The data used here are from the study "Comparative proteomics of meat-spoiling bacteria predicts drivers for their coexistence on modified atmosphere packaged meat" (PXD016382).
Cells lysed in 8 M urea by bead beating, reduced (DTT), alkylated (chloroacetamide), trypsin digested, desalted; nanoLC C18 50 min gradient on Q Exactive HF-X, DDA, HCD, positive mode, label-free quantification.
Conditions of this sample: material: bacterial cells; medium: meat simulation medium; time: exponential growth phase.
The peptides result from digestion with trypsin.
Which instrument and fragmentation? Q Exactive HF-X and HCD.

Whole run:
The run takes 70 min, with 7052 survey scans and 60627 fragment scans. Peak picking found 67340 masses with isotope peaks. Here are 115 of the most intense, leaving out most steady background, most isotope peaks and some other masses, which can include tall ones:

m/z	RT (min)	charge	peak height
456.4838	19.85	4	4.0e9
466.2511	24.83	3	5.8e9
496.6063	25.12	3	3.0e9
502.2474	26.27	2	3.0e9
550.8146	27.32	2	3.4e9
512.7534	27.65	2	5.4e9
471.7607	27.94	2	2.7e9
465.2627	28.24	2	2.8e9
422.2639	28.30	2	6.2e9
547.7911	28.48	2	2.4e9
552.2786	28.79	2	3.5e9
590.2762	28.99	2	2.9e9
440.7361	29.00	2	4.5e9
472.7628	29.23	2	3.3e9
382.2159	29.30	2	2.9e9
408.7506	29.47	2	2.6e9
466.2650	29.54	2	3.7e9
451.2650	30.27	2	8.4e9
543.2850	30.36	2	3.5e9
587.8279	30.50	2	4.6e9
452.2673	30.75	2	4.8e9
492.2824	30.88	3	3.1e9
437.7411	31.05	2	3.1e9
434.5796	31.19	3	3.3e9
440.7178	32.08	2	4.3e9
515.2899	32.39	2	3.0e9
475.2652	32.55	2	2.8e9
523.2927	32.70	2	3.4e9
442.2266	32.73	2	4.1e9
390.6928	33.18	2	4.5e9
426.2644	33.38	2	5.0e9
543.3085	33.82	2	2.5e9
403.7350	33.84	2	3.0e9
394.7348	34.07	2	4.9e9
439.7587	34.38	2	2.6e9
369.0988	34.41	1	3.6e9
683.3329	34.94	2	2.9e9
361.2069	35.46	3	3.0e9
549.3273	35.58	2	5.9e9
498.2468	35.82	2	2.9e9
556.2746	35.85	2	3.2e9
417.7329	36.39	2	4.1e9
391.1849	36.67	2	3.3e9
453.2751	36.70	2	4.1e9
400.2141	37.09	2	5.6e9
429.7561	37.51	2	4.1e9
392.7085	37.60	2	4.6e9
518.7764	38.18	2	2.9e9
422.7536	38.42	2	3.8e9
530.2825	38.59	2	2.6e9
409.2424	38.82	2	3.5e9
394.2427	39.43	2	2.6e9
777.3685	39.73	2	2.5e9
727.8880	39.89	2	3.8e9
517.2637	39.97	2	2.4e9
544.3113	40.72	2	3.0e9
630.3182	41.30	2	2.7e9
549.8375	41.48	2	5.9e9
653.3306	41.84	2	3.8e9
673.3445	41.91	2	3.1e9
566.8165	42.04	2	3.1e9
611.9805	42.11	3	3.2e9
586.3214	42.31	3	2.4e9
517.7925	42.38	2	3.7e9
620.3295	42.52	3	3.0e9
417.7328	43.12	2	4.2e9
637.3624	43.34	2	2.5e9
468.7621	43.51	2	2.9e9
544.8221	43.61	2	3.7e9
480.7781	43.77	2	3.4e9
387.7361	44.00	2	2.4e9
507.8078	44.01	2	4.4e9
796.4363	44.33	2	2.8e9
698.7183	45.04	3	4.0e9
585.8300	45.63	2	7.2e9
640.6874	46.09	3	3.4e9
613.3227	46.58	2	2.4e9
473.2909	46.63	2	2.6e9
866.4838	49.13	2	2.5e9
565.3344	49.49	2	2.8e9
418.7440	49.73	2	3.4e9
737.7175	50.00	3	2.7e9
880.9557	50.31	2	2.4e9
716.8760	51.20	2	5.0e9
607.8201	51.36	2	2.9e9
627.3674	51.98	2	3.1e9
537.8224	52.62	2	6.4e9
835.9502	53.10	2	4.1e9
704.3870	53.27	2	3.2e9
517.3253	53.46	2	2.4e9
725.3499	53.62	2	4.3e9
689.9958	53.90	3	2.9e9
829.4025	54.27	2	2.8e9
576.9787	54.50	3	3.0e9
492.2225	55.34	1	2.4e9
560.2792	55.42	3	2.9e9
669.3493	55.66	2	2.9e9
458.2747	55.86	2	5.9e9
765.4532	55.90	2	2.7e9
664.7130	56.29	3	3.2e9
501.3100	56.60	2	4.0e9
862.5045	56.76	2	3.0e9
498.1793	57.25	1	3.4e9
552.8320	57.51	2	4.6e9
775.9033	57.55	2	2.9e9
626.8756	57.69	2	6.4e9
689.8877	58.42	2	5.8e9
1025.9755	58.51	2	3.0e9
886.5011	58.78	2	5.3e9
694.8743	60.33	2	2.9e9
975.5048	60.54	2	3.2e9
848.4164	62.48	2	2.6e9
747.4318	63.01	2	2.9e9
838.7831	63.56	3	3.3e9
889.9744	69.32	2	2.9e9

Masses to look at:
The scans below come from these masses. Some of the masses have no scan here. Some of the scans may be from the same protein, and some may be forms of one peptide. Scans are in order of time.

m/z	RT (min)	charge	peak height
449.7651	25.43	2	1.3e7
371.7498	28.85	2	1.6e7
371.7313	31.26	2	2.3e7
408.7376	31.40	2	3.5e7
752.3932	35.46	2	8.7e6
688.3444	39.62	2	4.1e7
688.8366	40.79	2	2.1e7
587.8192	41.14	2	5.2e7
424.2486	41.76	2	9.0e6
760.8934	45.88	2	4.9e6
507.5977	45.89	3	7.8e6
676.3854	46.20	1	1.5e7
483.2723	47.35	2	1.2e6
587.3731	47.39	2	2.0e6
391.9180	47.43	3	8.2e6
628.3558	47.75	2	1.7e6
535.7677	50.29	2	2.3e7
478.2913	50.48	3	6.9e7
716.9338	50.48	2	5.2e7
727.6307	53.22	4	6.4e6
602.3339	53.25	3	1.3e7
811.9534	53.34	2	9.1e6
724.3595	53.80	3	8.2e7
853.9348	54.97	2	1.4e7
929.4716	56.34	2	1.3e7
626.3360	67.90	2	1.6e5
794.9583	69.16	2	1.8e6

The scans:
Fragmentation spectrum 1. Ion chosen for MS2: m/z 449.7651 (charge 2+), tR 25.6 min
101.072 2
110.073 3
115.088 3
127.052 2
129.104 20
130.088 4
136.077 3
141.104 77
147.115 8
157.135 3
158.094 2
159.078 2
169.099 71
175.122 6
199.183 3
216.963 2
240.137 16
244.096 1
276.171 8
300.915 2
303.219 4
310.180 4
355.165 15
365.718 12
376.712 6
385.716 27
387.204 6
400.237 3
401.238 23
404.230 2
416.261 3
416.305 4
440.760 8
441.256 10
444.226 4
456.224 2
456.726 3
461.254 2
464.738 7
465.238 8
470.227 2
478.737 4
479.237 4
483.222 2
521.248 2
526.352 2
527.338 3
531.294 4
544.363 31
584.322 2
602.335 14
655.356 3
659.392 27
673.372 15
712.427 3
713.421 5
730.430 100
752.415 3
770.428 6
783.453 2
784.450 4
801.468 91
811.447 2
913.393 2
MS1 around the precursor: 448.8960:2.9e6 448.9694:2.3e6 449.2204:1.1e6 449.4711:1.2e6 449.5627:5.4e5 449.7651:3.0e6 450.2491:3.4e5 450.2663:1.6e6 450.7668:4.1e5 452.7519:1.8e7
Assignment: (pyro)-QKDQRIK
ID confidence: 0.95
From: Glycosyltransferase (BTBSAS_20197, A0A1D2KT39, Brochothrix thermosphacta)
Interpreted peaks: 101.07 (immonium Q) | 129.10 (y1-H2O+) | 130.09 (y1-NH3+) | 147.12 (y1+) | 240.14 (b2+) | 355.17 (b3+) | 376.71 (b6++) | 416.31 (y3+) | 440.76 (precursor-H2O++) | 441.26 (precursor-NH3++) | 483.22 (b4+) | 526.35 (y4-H2O+) | 527.34 (y4-NH3+) | 544.36 (y4+) | 659.39 (y5+) | 752.42 (b6+)

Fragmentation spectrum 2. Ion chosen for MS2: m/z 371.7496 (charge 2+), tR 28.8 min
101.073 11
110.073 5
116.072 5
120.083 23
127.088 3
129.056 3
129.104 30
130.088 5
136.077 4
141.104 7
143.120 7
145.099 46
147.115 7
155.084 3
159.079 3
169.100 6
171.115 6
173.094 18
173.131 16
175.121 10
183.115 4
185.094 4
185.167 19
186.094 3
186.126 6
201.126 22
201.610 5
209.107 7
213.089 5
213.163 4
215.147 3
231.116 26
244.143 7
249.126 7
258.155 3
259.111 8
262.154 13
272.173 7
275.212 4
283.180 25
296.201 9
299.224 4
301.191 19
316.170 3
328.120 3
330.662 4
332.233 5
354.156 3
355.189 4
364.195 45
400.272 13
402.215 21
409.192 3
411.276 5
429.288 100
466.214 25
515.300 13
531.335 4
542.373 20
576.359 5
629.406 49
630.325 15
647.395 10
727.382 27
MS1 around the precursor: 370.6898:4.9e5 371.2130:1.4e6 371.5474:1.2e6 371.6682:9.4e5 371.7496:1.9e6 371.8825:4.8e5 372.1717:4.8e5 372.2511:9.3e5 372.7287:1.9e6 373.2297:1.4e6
Assignment: ISIPGKK
ID confidence: 0.99
From: Nicotinate phosphoribosyltransferase (pncB, A0AB35G0M3)
Interpreted peaks: 129.10 (y1-H2O+) | 130.09 (y1-NH3+) | 147.12 (y1+) | 173.13 (a2+) | 183.12 (b2-H2O+) | 201.13 (b2+) | 215.15 (y4++) | 275.21 (y2+) | 283.18 (internal PGK) | 296.20 (b3-H2O+) | 332.23 (y3+) | 411.28 (y4-H2O+) | 429.29 (y4+) | 542.37 (y5+) | 629.41 (y6+)

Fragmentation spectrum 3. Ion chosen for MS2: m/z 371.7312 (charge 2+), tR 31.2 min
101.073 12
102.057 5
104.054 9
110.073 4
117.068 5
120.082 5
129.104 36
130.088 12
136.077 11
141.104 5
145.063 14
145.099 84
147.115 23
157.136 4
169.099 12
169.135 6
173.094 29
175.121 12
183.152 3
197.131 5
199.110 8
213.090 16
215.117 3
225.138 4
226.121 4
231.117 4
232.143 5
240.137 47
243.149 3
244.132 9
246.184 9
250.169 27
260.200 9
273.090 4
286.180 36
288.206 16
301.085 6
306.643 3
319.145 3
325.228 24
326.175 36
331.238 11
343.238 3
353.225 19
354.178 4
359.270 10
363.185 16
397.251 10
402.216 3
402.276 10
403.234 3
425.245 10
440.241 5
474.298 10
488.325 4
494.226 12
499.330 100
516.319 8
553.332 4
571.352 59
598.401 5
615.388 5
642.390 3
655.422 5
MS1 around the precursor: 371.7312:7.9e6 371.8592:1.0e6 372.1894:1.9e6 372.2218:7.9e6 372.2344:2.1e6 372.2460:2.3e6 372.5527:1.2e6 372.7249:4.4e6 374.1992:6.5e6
Assignment: SGVPAAIK
ID confidence: 0.99
From: Nicotinate phosphoribosyltransferase (pncB, A0AB35G0M3)
Interpreted peaks: 117.07 (a2+) | 129.10 (y1-H2O+) | 130.09 (y1-NH3+) | 145.06 (b2+) | 147.12 (y1+) | 226.12 (b3-H2O+) | 240.14 (internal PAA) | 244.13 (b3+) | 250.17 (y5++) | 260.20 (y2+) | 331.24 (y3+) | 353.23 (internal PAAI) | 402.28 (y4+) | 499.33 (y5+) | 598.40 (y6+) | 655.42 (y7+)

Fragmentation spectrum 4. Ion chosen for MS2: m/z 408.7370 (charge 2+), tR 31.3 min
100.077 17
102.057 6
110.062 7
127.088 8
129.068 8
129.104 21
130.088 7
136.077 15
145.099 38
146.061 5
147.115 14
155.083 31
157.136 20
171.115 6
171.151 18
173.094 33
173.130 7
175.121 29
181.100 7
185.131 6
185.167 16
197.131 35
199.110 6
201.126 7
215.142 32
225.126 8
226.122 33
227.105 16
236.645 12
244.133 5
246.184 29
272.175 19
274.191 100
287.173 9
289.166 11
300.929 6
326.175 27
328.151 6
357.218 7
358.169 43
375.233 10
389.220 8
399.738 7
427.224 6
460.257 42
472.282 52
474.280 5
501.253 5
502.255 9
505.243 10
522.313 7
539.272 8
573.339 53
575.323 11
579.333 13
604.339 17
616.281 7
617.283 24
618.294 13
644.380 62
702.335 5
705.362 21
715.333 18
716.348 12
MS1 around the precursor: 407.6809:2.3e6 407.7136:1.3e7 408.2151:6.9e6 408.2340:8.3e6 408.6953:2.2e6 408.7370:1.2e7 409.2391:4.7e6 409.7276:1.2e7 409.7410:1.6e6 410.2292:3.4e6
Assignment: ATAIADVR
ID confidence: 0.99
From: Nicotinate phosphoribosyltransferase (pncB, A0AB35G0M3)
Interpreted peaks: 145.10 (a2+) | 155.08 (b2-H2O+) | 173.09 (b2+) | 175.12 (y1+) | 226.12 (b3-H2O+) | 244.13 (b3+) | 274.19 (y2+) | 287.17 (y5++) | 357.22 (b4+) | 389.22 (y3+) | 460.26 (y4+) | 573.34 (y5+) | 644.38 (y6+)

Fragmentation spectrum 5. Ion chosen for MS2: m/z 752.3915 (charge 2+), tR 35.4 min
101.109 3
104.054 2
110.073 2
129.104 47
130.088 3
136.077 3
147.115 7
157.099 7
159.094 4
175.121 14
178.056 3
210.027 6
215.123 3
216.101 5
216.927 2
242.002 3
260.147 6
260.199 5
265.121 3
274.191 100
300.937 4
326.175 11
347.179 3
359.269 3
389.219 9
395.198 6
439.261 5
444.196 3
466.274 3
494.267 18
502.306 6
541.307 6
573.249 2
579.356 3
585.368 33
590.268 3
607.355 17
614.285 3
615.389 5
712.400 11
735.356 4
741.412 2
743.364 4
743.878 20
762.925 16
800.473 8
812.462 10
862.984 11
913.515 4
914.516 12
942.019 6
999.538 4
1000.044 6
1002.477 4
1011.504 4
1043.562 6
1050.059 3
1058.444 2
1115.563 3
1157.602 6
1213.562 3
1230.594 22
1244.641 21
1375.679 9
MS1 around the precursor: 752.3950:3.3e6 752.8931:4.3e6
Assignment: KMSNENGQIIDVR
ID confidence: 0.99
From: Rhodanese-like domain-containing protein (KII88_07230, A0AB35G067)
Interpreted peaks: 101.11 (a1+) | 104.05 (immonium M) | 175.12 (y1+) | 260.15 (b2+) | 274.19 (y2+) | 347.18 (b3+) | 389.22 (y3+) | 444.20 (b4-NH3+) | 502.31 (y4+) | 590.27 (b5+) | 615.39 (y5+) | 743.88 (precursor-NH3++) | 800.47 (y7+) | 914.52 (y8+) | 1002.48 (b9+) | 1043.56 (y9+) | 1115.56 (b10+) | 1157.60 (y10+) | 1213.56 (b11-NH3+) | 1230.59 (b11+) | 1244.64 (y11+) | 1375.68 (y12+)

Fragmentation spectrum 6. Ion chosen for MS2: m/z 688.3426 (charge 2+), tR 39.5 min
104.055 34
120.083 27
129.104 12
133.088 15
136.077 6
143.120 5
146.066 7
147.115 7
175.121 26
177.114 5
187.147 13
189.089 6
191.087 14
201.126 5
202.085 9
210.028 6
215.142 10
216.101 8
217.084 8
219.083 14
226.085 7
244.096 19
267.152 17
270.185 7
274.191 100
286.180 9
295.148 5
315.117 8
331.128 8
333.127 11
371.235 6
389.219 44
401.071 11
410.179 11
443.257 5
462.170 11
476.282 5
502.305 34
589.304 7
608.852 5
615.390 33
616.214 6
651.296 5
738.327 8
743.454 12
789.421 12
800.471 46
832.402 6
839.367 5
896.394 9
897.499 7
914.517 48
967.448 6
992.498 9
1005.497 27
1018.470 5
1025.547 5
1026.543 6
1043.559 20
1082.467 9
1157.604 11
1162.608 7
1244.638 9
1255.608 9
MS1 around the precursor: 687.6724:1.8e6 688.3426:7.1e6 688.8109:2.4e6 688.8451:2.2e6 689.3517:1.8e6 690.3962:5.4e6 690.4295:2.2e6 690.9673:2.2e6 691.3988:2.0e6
Relative to scan 5, the neutral mass is about 128.10 Da lighter. Recurring here: that scan's y3+, y4+, y5+, y7+, y8+, y9+, y10+ and y11+. Shifted by that mass: that scan's b3+ to 219.08 (b2+ here), b5+ to 462.17 (b4+ here).
Assignment: MSNENGQIIDVR
ID confidence: 0.99
From: Rhodanese-like domain-containing protein (KII88_07230, A0AB35G067)
Interpreted peaks: 104.06 (immonium M) | 175.12 (y1+) | 191.09 (a2+) | 202.09 (internal SN) | 216.10 (internal NE-CO) | 219.08 (b2+) | 226.09 (internal NE-H2O) | 244.10 (internal NE) | 274.19 (y2+) | 315.12 (b3-H2O+) | 331.13 (internal SNE) | 333.13 (b3+) | 389.22 (y3+) | 462.17 (b4+) | 502.31 (y4+) | 615.39 (y5+) | 616.21 (b6-NH3+) | 743.45 (y6+) | 800.47 (y7+) | 914.52 (y8+) | 1025.55 (y9-H2O+) | 1026.54 (y9-NH3+) | 1043.56 (y9+) | 1157.60 (y10+) | 1244.64 (y11+)

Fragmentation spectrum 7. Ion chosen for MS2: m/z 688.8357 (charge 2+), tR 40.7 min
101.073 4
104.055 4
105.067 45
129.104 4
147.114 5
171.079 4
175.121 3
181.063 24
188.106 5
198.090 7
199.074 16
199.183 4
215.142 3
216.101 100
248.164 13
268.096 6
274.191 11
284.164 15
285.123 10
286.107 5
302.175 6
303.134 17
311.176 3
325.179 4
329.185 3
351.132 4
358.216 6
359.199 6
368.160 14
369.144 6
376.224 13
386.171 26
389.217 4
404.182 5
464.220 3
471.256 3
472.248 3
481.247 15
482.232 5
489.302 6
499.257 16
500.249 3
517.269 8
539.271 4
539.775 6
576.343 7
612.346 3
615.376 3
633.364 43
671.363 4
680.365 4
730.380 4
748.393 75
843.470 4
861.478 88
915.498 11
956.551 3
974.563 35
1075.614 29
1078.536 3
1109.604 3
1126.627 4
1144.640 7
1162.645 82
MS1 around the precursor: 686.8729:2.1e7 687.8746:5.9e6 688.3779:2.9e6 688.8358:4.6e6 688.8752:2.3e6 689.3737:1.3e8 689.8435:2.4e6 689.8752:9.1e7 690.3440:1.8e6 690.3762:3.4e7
Assignment: MSNEN(deam)GQIIDVR
ID confidence: 0.30
From: Rhodanese-like domain-containing protein (KII88_07230, A0AB35G067), if the peptide is right
Interpreted peaks: 101.07 (immonium Q) | 104.06 (immonium M) | 175.12 (y1+) | 274.19 (y2+) | 389.22 (y3+) | 615.38 (y5+) | 915.50 (y8+)

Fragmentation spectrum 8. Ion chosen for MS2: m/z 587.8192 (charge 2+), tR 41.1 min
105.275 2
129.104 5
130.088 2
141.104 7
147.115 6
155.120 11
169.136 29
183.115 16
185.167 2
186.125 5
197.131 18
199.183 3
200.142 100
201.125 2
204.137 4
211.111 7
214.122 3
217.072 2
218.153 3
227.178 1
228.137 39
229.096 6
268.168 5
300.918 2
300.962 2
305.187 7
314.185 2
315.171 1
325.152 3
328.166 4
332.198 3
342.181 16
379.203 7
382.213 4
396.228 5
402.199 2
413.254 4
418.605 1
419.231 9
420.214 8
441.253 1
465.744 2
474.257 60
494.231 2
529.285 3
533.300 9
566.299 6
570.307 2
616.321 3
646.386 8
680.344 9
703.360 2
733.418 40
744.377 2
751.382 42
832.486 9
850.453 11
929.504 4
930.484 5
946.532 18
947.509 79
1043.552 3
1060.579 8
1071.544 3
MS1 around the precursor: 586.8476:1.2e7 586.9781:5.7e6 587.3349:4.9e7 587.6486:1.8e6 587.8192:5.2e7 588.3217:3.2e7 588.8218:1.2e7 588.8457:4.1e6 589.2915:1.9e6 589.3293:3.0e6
Assignment: NIPVANFSQGK
ID confidence: 0.90
From: Rhodanese-like domain-containing protein (KII88_07230, A0AB35G067)
Interpreted peaks: 129.10 (y1-H2O+) | 130.09 (y1-NH3+) | 147.12 (y1+) | 169.14 (internal PV-CO) | 186.13 (y2-H2O+) | 197.13 (internal PV) | 200.14 (a2+) | 204.14 (y2+) | 211.11 (b2-NH3+) | 228.14 (b2+) | 268.17 (internal PVA) | 314.19 (y3-H2O+) | 315.17 (y3-NH3+) | 332.20 (y3+) | 382.21 (internal PVAN) | 402.20 (y4-NH3+) | 419.23 (y4+) | 465.74 (y9-NH3++) | 474.26 (y9++) | 529.29 (internal PVANF) | 566.30 (y5+) | 616.32 (internal PVANFS) | 680.34 (y6+) | 751.38 (y7+) | 850.45 (y8+) | 929.50 (y9-H2O+) | 930.48 (y9-NH3+) | 947.51 (y9+)
Another precursor seems to contribute: INNVSIIDSAK (2+), giving 218.15 (y2+) | 305.19 (y3+) | 342.18 (b3+) | 420.21 (y4+) | 441.25 (b4+) | 533.30 (y5+) | 646.39 (y6+) | 733.42 (y7+) | 832.49 (y8+) | 946.53 (y9+) | 1060.58 (y10+)

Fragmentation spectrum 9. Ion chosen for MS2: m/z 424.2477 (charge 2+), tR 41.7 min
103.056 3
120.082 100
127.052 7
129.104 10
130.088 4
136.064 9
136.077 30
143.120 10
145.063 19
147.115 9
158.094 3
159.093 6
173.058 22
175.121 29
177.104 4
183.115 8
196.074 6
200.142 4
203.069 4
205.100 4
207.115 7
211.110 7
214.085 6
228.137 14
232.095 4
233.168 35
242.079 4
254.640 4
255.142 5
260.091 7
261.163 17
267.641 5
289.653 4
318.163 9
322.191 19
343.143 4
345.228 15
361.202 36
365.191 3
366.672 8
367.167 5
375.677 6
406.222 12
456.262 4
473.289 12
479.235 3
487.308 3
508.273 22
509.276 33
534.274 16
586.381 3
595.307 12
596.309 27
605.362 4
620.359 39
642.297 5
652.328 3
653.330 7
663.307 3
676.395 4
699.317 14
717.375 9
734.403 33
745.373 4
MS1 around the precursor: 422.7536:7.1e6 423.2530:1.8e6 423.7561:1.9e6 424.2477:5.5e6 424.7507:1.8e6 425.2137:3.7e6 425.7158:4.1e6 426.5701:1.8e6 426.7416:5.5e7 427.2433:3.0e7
Assignment: INFQGIR
ID confidence: 0.99
From: Nicotinate phosphoribosyltransferase (pncB, A0AB35G0M3)
Interpreted peaks: 120.08 (immonium F) | 158.09 (y1-NH3+) | 175.12 (y1+) | 200.14 (a2+) | 211.11 (b2-NH3+) | 228.14 (b2+) | 345.23 (y3+) | 456.26 (y4-NH3+) | 473.29 (y4+) | 620.36 (y5+) | 717.38 (y6-NH3+) | 734.40 (y6+)

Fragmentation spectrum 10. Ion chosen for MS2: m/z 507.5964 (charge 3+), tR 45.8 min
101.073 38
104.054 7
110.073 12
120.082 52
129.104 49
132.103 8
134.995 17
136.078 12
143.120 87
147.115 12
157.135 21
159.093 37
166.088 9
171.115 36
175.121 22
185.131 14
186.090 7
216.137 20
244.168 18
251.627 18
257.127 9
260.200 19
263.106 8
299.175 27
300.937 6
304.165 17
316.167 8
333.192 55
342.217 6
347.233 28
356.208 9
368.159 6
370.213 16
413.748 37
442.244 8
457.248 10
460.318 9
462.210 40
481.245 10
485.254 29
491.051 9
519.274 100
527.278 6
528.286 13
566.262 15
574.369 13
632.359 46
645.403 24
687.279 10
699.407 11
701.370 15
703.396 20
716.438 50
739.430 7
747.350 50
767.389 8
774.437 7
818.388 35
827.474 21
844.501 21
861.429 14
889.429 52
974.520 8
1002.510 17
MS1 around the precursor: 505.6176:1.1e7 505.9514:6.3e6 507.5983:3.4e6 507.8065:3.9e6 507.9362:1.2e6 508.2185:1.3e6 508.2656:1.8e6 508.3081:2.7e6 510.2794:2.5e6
Assignment: RAQEFDAALWGTR
ID confidence: 0.99
From: Nicotinate phosphoribosyltransferase (pncB, A0AB35G0M3)
Interpreted peaks: 101.07 (immonium Q) | 120.08 (immonium F) | 159.09 (immonium W) | 175.12 (y1+) | 251.63 (y4-NH3++) | 316.17 (y3-NH3+) | 333.19 (y3+) | 356.21 (b3+) | 485.25 (b4+) | 519.27 (y4+) | 632.36 (y5+) | 703.40 (y6+) | 747.35 (b6+) | 774.44 (y7+) | 818.39 (b7+) | 861.43 (a8+) | 889.43 (b8+) | 974.52 (a9+) | 1002.51 (b9+)
Another precursor seems to contribute: GLQAANISKL (2+), giving 132.10 (y1+) | 171.12 (b2+) | 260.20 (y2+) | 299.18 (b3+) | 347.23 (y3+) | 370.21 (b4+) | 460.32 (y4+) | 645.40 (y6+) | 716.44 (y7+) | 844.50 (y8+)

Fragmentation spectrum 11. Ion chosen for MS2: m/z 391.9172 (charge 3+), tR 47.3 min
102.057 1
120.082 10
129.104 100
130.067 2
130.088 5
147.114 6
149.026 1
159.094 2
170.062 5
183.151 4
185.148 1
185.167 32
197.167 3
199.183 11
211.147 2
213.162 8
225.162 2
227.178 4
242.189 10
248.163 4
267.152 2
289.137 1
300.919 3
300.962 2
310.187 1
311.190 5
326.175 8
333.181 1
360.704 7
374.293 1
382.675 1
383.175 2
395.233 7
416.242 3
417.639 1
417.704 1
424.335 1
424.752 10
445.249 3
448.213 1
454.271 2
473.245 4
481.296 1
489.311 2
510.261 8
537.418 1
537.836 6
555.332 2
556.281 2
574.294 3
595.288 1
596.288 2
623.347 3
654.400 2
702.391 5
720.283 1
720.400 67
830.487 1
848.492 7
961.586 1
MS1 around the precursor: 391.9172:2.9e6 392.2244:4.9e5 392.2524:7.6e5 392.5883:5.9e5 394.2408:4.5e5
Assignment: VLLKPIDFTK
ID confidence: 0.99
From: Rhodanese-like domain-containing protein (KII88_07230, A0AB35G067)
Interpreted peaks: 120.08 (immonium F) | 129.10 (y1-H2O+) | 130.09 (y1-NH3+) | 147.11 (y1+) | 183.15 (internal PI-CO) | 185.17 (a2+) | 199.18 (internal LL-CO) | 211.15 (internal PI) | 213.16 (b2+) | 227.18 (internal LL) | 242.19 (internal LK) | 248.16 (y2+) | 326.18 (internal PID) | 360.70 (y6++) | 395.23 (y3+) | 416.24 (y7-NH3++) | 424.75 (y7++) | 454.27 (internal KPID) | 473.25 (internal PIDF) | 481.30 (y8++) | 510.26 (y4+) | 537.84 (y9++) | 574.29 (internal PIDFT) | 623.35 (y5+) | 702.39 (y6-H2O+) | 720.40 (y6+) | 830.49 (y7-H2O+) | 848.49 (y7+) | 961.59 (y8+)

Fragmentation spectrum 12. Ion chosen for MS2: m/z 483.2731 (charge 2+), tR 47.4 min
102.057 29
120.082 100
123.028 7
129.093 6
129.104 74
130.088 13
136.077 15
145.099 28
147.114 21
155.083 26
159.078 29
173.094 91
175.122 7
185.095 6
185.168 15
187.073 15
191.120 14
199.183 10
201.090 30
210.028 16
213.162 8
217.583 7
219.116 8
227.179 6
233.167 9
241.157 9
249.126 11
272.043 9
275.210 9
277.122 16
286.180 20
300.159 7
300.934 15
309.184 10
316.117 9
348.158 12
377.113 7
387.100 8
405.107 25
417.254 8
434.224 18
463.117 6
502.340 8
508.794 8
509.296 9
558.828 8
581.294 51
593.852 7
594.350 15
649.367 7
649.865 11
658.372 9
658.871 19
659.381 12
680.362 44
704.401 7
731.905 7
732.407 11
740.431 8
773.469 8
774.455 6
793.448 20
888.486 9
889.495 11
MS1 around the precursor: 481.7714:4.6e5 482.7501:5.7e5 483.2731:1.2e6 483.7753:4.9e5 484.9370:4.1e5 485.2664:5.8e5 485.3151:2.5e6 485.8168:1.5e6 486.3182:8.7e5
Assignment: TAIVFGMAR
ID confidence: 0.95
From: Phosphate transport system permease protein (pstC, A0AB35FYK3)
Interpreted peaks: 120.08 (immonium F) | 145.10 (a2+) | 155.08 (b2-H2O+) | 173.09 (b2+) | 175.12 (y1+) | 286.18 (b3+) | 417.25 (internal IVFG) | 434.22 (y4+) | 581.29 (y5+) | 680.36 (y6+) | 793.45 (y7+)

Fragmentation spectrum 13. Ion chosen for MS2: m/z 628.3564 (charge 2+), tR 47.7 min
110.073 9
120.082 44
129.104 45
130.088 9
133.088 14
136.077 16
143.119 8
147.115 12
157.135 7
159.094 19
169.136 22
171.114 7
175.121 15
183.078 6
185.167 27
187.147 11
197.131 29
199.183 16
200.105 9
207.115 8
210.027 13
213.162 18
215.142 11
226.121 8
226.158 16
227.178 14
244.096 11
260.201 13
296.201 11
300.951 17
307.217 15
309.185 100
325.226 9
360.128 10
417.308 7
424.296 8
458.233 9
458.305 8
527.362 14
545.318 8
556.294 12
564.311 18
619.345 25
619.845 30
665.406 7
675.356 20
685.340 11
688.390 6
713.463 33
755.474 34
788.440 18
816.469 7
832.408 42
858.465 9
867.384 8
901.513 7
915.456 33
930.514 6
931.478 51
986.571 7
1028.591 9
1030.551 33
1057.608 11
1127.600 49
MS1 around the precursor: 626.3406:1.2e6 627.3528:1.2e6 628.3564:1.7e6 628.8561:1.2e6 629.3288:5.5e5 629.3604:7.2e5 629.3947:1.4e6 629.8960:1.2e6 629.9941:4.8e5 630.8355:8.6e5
Assignment: KPVVFEAYFR
ID confidence: 0.99
From: Nicotinate phosphoribosyltransferase (pncB, A0AB35G0M3)
Interpreted peaks: 120.08 (immonium F) | 136.08 (immonium Y) | 175.12 (y1+) | 226.16 (b2+) | 296.20 (internal PVV) | 307.22 (b3-H2O+) | 325.23 (b3+) | 424.30 (b4+) | 556.29 (y4+) | 564.31 (y9++) | 619.35 (precursor-H2O++) | 619.85 (precursor-NH3++) | 685.34 (y5+) | 832.41 (y6+) | 931.48 (y7+) | 1030.55 (y8+) | 1127.60 (y9+)

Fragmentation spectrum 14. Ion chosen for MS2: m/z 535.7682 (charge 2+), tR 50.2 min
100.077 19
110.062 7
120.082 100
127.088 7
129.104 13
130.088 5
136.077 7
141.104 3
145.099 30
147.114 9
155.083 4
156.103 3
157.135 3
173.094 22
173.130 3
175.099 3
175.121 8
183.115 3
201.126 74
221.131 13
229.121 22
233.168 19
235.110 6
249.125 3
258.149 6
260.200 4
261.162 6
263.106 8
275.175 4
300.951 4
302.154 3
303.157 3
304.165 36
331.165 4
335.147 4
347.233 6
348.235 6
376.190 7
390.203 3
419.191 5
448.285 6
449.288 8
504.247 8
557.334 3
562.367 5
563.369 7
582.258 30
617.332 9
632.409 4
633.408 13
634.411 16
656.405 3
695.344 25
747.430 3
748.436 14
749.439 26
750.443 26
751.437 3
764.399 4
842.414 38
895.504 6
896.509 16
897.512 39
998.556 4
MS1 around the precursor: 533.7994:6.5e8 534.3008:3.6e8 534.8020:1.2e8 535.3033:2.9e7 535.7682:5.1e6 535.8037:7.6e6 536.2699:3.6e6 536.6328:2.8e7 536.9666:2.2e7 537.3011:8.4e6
Assignment: DIFLYDER
ID confidence: 0.99
From: Rhodanese-like domain-containing protein (KII88_07230, A0AB35G067)
Interpreted peaks: 120.08 (immonium F) | 136.08 (immonium Y) | 175.12 (y1+) | 201.13 (a2+) | 229.12 (b2+) | 233.17 (internal IF-CO) | 261.16 (internal IF) | 304.17 (y2+) | 376.19 (b3+) | 419.19 (y3+) | 582.26 (y4+) | 695.34 (y5+) | 842.41 (y6+)
Another precursor seems to contribute: LSDKIVSTFLNDQK (3+), giving 147.11 (y1+) | 275.18 (y2+) | 390.20 (y3+) | 504.25 (y4+) | 557.33 (b5+) | 617.33 (y5+) | 656.41 (b6+) | 764.40 (y6+)

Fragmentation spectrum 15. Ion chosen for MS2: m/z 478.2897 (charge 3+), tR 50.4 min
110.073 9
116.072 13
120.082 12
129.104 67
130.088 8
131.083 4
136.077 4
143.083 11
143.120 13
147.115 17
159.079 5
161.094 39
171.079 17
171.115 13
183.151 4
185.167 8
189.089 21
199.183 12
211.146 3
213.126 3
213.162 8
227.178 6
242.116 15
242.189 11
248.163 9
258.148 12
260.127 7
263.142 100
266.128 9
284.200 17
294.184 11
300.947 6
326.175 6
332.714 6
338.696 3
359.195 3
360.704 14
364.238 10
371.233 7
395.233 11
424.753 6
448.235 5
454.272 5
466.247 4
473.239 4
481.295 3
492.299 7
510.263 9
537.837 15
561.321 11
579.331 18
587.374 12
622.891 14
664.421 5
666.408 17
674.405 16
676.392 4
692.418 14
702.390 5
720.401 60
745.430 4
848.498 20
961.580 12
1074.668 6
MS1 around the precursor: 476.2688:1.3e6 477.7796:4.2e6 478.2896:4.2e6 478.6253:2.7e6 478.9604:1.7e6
Compared with scan 11, the neutral mass is about 259.12 Da heavier. Shared peaks include scan 11's y4+, y6+, y6++, y7+, y7++, y8+, y8++ and y9++.
Assignment: TSAVLLKPIDFTK
ID confidence: 0.99
From: Rhodanese-like domain-containing protein (KII88_07230, A0AB35G067)
Interpreted peaks: 116.07 (y2-NH3++) | 120.08 (immonium F) | 129.10 (y1-H2O+) | 130.09 (y1-NH3+) | 131.08 (internal SA-CO) | 143.12 (internal AV-CO) | 147.12 (y1+) | 159.08 (internal SA) | 161.09 (a2+) | 171.08 (b2-H2O+) | 171.12 (internal AV) | 183.15 (internal PI-CO) | 185.17 (internal VL-CO) | 189.09 (b2+) | 199.18 (internal LL-CO) | 211.15 (internal PI) | 213.16 (internal VL) | 227.18 (internal LL) | 242.12 (b3-H2O+) | 242.19 (internal LK) | 248.16 (y2+) | 258.15 (internal SAV) | 260.13 (b3+) | 284.20 (internal AVL) | 326.18 (internal PID) | 359.20 (b4+) | 360.70 (y6++) | 371.23 (internal SAVL) | 395.23 (y3+) | 424.75 (y7++) | 454.27 (b5-H2O+) | 481.30 (y8++) | 510.26 (y4+) | 537.84 (y9++) | 587.37 (y10++) | 622.89 (y11++) | 666.41 (y12++) | 702.39 (y6-H2O+) | 720.40 (y6+) | 848.50 (y7+) | 961.58 (y8+) | 1074.67 (y9+)

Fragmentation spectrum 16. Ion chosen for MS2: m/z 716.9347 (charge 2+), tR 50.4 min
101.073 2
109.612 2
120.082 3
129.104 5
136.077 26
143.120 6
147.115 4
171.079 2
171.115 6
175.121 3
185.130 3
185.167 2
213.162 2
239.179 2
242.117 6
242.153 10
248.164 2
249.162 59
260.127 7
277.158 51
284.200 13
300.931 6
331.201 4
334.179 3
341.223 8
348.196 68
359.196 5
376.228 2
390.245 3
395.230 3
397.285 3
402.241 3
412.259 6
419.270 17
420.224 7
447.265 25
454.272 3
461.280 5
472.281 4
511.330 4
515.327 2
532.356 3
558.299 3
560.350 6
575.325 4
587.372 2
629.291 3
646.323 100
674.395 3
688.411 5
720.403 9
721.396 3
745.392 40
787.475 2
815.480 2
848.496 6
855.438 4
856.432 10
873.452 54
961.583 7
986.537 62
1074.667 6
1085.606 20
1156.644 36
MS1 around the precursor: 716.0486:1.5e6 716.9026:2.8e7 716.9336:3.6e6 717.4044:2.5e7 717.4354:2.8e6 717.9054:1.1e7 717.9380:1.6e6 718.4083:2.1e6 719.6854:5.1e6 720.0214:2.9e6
The same neutral mass as scan 15, in a different charge state and at about the same time. Recurring here: scan 15's y1+, y2+, y3+, y6+, y7+, y8+, y9+ and y10++.
Assignment: TSAVLLKPIDFTK
ID confidence: 0.90
From: Rhodanese-like domain-containing protein (KII88_07230, A0AB35G067)
Interpreted peaks: 120.08 (immonium F) | 129.10 (y1-H2O+) | 147.12 (y1+) | 171.08 (b2-H2O+) | 242.12 (b3-H2O+) | 248.16 (y2+) | 260.13 (b3+) | 331.20 (a4+) | 359.20 (b4+) | 395.23 (y3+) | 454.27 (b5-H2O+) | 472.28 (b5+) | 587.37 (y10++) | 720.40 (y6+) | 848.50 (y7+) | 961.58 (y8+) | 1074.67 (y9+)

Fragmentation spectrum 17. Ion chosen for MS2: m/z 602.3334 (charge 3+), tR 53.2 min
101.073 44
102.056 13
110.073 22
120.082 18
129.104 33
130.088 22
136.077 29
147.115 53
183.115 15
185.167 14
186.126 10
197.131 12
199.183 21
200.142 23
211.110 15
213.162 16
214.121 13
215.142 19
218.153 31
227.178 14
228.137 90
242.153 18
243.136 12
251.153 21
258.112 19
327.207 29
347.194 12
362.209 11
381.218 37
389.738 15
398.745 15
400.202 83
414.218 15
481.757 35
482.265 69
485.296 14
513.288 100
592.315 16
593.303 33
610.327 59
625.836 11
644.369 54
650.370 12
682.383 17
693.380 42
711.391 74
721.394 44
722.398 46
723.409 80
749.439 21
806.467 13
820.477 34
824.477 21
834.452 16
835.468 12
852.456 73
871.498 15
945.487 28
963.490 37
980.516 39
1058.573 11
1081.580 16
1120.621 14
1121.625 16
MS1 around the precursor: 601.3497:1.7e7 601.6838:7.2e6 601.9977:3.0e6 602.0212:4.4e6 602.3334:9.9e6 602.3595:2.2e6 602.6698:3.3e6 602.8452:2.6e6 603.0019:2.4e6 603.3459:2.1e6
Assignment: VYHLPTIQEIQTYAK with an M+1 precursor
ID confidence: 0.99
From: Nicotinate phosphoribosyltransferase (pncB, A0AB35G0M3)
Interpreted peaks: 101.07 (immonium Q) | 102.06 (immonium E) | 110.07 (immonium H) | 129.10 (y1-H2O+) | 130.09 (y1-NH3+) | 136.08 (immonium Y) | 147.12 (y1+) | 197.13 (internal TI-H2O) | 200.14 (y2-H2O+) | 215.14 (internal TI) | 218.15 (y2+) | 242.15 (internal IQ) | 243.14 (internal EI) | 251.15 (internal HL) | 258.11 (internal QE) | 347.19 (b6-H2O++) | 362.21 (y6++) | 381.22 (y3+) | 400.20 (b3+) | 414.22 (internal YHL) | 481.76 (y8-H2O++) | 482.27 (y4+) | 485.30 (a4+) | 513.29 (b4+) | 592.32 (y5-H2O+) | 593.30 (y5-NH3+) | 610.33 (y5+) | 682.38 (internal PTIQEI) | 693.38 (b6-H2O+) | 711.39 (b6+) | 723.41 (y6+) | 806.47 (b7-H2O+) | 824.48 (b7+) | 834.45 (y7-H2O+) | 852.46 (y7+) | 963.49 (y8-NH3+) | 980.52 (y8+) | 1081.58 (b9+)

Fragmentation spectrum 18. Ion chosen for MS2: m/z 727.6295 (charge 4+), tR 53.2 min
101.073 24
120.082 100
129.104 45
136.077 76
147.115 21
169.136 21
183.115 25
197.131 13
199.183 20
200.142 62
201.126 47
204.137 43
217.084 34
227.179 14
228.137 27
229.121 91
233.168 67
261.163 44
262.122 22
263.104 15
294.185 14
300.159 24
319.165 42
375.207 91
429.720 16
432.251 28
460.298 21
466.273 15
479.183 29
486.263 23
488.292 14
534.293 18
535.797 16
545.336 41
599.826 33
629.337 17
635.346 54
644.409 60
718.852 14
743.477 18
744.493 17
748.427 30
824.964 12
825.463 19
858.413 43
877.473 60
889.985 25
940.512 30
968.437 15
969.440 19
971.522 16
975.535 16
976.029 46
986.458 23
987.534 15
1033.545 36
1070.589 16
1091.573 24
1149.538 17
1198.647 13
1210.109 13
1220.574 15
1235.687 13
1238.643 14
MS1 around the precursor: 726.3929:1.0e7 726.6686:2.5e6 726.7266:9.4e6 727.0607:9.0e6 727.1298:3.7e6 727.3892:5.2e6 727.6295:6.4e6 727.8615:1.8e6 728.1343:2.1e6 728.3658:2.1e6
Assignment: LFNIPVSGTHAHALVQAYQNDYTAFK with an M+2 precursor
ID confidence: 0.55
Also possible: LFNIPVSGTHAHALVQ(deam)AYQNDYTAFK with an M+1 precursor (confidence 0.35)
A deamidated peptide is hard to tell from a heavier isotope of the unmodified one.
From: Nicotinate phosphoribosyltransferase (pncB, A0AB35G0M3)
Interpreted peaks (top candidate): 101.07 (immonium Q) | 120.08 (immonium F) | 129.10 (y1-H2O+) | 136.08 (immonium Y) | 147.12 (y1+) | 183.12 (y3++) | 233.17 (a2+) | 261.16 (b2+) | 294.19 (y2+) | 375.21 (b3+) | 460.30 (a4+) | 466.27 (y4+) | 488.29 (b4+) | 629.34 (y5+) | 858.41 (y7+) | 969.44 (y8-NH3+) | 1149.54 (y9+) | 1220.57 (y10+)

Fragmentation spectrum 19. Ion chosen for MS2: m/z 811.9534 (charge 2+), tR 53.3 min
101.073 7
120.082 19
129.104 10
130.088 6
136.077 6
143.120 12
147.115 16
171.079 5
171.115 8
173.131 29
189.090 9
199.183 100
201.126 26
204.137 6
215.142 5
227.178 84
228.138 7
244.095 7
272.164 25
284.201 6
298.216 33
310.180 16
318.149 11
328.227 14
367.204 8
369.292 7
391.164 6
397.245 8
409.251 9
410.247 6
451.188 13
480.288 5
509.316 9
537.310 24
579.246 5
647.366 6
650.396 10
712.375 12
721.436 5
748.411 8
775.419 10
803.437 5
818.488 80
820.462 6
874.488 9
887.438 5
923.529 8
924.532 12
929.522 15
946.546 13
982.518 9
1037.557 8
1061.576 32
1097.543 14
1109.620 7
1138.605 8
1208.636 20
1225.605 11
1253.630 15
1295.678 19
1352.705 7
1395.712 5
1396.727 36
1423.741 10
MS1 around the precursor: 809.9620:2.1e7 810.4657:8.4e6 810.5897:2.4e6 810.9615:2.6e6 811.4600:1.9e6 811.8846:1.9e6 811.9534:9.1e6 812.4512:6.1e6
Assignment: LITSFDQPALGAVYK
ID confidence: 0.99
From: Nicotinate phosphoribosyltransferase (pncB, A0AB35G0M3)
Interpreted peaks: 101.07 (immonium Q) | 120.08 (immonium F) | 129.10 (y1-H2O+) | 130.09 (y1-NH3+) | 136.08 (immonium Y) | 143.12 (internal LG-CO) | 147.12 (y1+) | 171.08 (internal TS-H2O) | 171.12 (internal LG) | 189.09 (internal TS) | 199.18 (a2+) | 215.14 (internal IT) | 227.18 (b2+) | 228.14 (internal GAV) | 244.10 (internal DQ) | 310.18 (y2+) | 328.23 (b3+) | 391.16 (internal FDQ) | 409.25 (y3+) | 410.25 (internal QPAL) | 451.19 (internal TSFD) | 480.29 (y4+) | 509.32 (internal PALGAV) | 537.31 (y5+) | 650.40 (y6+) | 721.44 (y7+) | 803.44 (precursor-NH3++) | 818.49 (y8+) | 929.52 (y9-NH3+) | 946.55 (y9+) | 1061.58 (y10+) | 1208.64 (y11+) | 1295.68 (y12+) | 1396.73 (y13+)
Another precursor seems to contribute: LLAVQDYATGMQALK (2+), giving 298.22 (b3+) | 647.37 (y6+) | 748.41 (y7+) | 982.52 (y9+) | 1097.54 (y10+) | 1225.61 (y11+) | 1395.71 (y13+)

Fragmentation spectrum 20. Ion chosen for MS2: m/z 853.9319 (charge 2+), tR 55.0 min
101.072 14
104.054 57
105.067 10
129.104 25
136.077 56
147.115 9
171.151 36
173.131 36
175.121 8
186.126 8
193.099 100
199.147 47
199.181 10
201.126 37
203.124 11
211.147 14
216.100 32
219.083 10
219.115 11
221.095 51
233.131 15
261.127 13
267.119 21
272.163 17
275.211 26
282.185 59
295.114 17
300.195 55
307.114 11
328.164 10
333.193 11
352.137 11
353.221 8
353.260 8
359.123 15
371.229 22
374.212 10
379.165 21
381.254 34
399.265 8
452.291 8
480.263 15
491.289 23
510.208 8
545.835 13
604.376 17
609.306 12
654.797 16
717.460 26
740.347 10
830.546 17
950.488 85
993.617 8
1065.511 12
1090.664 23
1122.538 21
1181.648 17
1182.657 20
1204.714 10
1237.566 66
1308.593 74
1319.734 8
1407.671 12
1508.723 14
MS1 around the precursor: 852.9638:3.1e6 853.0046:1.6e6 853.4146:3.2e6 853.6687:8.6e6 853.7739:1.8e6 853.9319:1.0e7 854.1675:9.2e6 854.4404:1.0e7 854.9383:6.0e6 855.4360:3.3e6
Assignment: VVTVAN(deam)GDPLMEFGTR
ID confidence: 0.99
From: Nicotinate phosphoribosyltransferase (pncB, A0AB35G0M3)
Interpreted peaks: 104.05 (immonium M) | 171.15 (a2+) | 173.13 (internal VT-CO) | 175.12 (y1+) | 199.15 (b2+) | 201.13 (internal VT) | 211.15 (internal PL) | 272.16 (internal TVA) | 282.19 (b3-H2O+) | 300.20 (b3+) | 333.19 (y3+) | 359.12 (internal AN(deam)GD) | 381.25 (b4-H2O+) | 399.27 (b4+) | 452.29 (b5-H2O+) | 480.26 (y4+) | 609.31 (y5+) | 740.35 (y6+) | 950.49 (y8+) | 1065.51 (y9+) | 1122.54 (y10+) | 1237.57 (y11+) | 1308.59 (y12+) | 1407.67 (y13+) | 1508.72 (y14+)

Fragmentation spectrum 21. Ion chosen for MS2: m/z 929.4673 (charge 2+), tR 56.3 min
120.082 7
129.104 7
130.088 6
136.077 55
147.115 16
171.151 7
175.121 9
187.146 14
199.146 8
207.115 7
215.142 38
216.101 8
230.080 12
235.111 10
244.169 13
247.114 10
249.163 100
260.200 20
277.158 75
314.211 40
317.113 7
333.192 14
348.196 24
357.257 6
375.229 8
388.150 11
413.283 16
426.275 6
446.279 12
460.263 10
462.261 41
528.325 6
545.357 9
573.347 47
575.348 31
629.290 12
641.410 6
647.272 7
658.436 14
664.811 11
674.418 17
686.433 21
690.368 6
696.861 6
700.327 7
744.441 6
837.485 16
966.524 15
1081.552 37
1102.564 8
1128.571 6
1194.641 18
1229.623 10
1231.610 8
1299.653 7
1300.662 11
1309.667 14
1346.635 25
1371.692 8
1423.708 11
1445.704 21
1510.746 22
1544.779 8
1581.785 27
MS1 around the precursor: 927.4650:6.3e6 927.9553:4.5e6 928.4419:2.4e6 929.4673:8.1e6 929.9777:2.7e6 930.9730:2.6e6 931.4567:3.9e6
Assignment: IYASNDLDEYVISDLK
ID confidence: 0.99
From: Nicotinate phosphoribosyltransferase (pncB, A0AB35G0M3)
Interpreted peaks: 129.10 (y1-H2O+) | 130.09 (y1-NH3+) | 136.08 (immonium Y) | 147.12 (y1+) | 207.12 (internal YA-CO) | 230.08 (internal ND) | 235.11 (internal YA) | 249.16 (a2+) | 260.20 (y2+) | 277.16 (b2+) | 317.11 (internal SND) | 348.20 (b3+) | 375.23 (y3+) | 388.15 (internal ASND) | 462.26 (y4+) | 575.35 (y5+) | 647.27 (b6-NH3+) | 674.42 (y6+) | 837.49 (y7+) | 966.52 (y8+) | 1081.55 (y9+) | 1194.64 (y10+) | 1309.67 (y11+) | 1423.71 (y12+) | 1510.75 (y13+) | 1581.79 (y14+)
Another precursor seems to contribute: TLVVVDEDNENAILSAR (2+), giving 175.12 (y1+) | 215.14 (b2+) | 314.21 (b3+) | 333.19 (y3+) | 413.28 (b4+) | 446.28 (y4+) | 744.44 (y7+) | 1102.56 (y10+) | 1231.61 (y11+) | 1346.64 (y12+) | 1445.70 (y13+) | 1544.78 (y14+)

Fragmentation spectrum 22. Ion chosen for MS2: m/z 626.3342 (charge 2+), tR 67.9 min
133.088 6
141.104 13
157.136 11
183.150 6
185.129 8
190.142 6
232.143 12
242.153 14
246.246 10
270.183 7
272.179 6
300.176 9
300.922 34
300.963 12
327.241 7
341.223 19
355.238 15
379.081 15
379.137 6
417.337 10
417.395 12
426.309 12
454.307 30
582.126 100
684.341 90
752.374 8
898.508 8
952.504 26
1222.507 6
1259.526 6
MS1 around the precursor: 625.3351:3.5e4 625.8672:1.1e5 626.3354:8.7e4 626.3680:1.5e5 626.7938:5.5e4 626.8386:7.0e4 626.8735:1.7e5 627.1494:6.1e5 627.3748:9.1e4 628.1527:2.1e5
Assignment: no confident match

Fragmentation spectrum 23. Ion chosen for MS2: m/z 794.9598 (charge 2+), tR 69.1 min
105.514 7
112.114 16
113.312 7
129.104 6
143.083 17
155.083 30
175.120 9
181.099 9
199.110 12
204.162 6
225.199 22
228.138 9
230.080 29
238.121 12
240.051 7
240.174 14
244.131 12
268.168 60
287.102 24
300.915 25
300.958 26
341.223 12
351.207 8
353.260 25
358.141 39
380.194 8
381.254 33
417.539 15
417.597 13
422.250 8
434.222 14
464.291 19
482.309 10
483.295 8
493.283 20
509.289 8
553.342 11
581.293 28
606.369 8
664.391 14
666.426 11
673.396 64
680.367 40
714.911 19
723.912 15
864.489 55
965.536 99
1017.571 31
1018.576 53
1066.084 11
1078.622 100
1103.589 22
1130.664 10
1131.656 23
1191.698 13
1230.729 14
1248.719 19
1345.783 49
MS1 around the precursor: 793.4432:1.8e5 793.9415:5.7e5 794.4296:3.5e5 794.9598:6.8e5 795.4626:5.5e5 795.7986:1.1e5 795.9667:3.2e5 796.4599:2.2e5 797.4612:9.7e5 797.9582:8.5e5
Against scan 12, this peptide measures about 623.37 Da heavier. Recurring here: scan 12's y1+, y4+, y5+ and y6+.
Assignment: AATPGILTAIVFGMAR
ID confidence: 0.99
From: Phosphate transport system permease protein (pstC, A0AB35FYK3)
Interpreted peaks: 143.08 (b2+) | 155.08 (internal PG) | 175.12 (y1+) | 181.10 (internal TP-H2O) | 199.11 (internal TP) | 244.13 (b3+) | 268.17 (internal PGI) | 380.19 (b5-H2O+) | 381.25 (internal PGIL) | 434.22 (y4+) | 493.28 (b6-H2O+) | 553.34 (internal PGILTA) | 581.29 (y5+) | 606.37 (b7-H2O+) | 664.39 (y13-H2O++) | 673.40 (y13++) | 680.37 (y6+) | 714.91 (y14-H2O++) | 723.91 (y14++) | 864.49 (y8+) | 965.54 (y9+) | 1078.62 (y10+) | 1191.70 (y11+) | 1230.73 (y12-H2O+) | 1248.72 (y12+) | 1345.78 (y13+)

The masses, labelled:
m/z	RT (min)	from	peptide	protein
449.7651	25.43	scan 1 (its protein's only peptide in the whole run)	(pyro)-QKDQRIK	Glycosyltransferase (A0A1D2KT39) (rests on one peptide)
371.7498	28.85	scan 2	ISIPGKK	pncB
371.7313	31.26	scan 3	SGVPAAIK	pncB
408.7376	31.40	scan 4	ATAIADVR	pncB
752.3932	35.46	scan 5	KMSNENGQIIDVR	Rhodanese-like domain-containing protein (A0AB35G067)
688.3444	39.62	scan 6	MSNENGQIIDVR	Rhodanese-like domain-containing protein (A0AB35G067)
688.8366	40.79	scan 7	MSNEN(deam)GQIIDVR (only a guess)	Rhodanese-like domain-containing protein (A0AB35G067), if the peptide is right
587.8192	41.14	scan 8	NIPVANFSQGK	Rhodanese-like domain-containing protein (A0AB35G067)
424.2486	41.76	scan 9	INFQGIR	pncB
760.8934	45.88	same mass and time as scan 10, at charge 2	RAQEFDAALWGTR	pncB
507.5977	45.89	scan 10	RAQEFDAALWGTR	pncB
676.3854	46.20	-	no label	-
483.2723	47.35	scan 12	TAIVFGMAR	pstC
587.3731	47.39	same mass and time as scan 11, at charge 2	VLLKPIDFTK	Rhodanese-like domain-containing protein (A0AB35G067)
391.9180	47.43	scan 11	VLLKPIDFTK	Rhodanese-like domain-containing protein (A0AB35G067)
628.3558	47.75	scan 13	KPVVFEAYFR	pncB
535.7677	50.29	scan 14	DIFLYDER	Rhodanese-like domain-containing protein (A0AB35G067)
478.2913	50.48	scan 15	TSAVLLKPIDFTK	Rhodanese-like domain-containing protein (A0AB35G067)
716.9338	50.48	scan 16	TSAVLLKPIDFTK	Rhodanese-like domain-containing protein (A0AB35G067)
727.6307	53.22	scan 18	LFNIPVSGTHAHALVQAYQNDYTAFK with an M+2 precursor (uncertain)	pncB
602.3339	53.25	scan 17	VYHLPTIQEIQTYAK with an M+1 precursor	pncB
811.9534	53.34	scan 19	LITSFDQPALGAVYK	pncB
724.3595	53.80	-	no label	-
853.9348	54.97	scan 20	VVTVAN(deam)GDPLMEFGTR	pncB
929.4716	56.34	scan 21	IYASNDLDEYVISDLK	pncB
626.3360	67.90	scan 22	no label	-
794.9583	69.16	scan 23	AATPGILTAIVFGMAR	pstC

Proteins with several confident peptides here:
- Scans 2, 3, 4, 9, 10, 13, 17, 18, 19, 20 and 21: 11 peptides of Nicotinate phosphoribosyltransferase (pncB, A0AB35G0M3). These scans cover residues 31-40, 146-174, 192-217, 238-245, 254-260, 287-302, 317-331, 350-356, 390-404 and 436-443 of its 449 residues.
- Scans 5, 6, 8, 11, 14, 15 and 16: 6 peptides of Rhodanese-like domain-containing protein (KII88_07230, A0AB35G067). These scans cover residues 31-56, 71-81 and 89-96 of its 133 residues. Scan 7 may belong here too.
- Scans 12 and 23: 2 peptides of Phosphate transport system permease protein (pstC, A0AB35FYK3). These scans cover residues 214-229 of its 307 residues.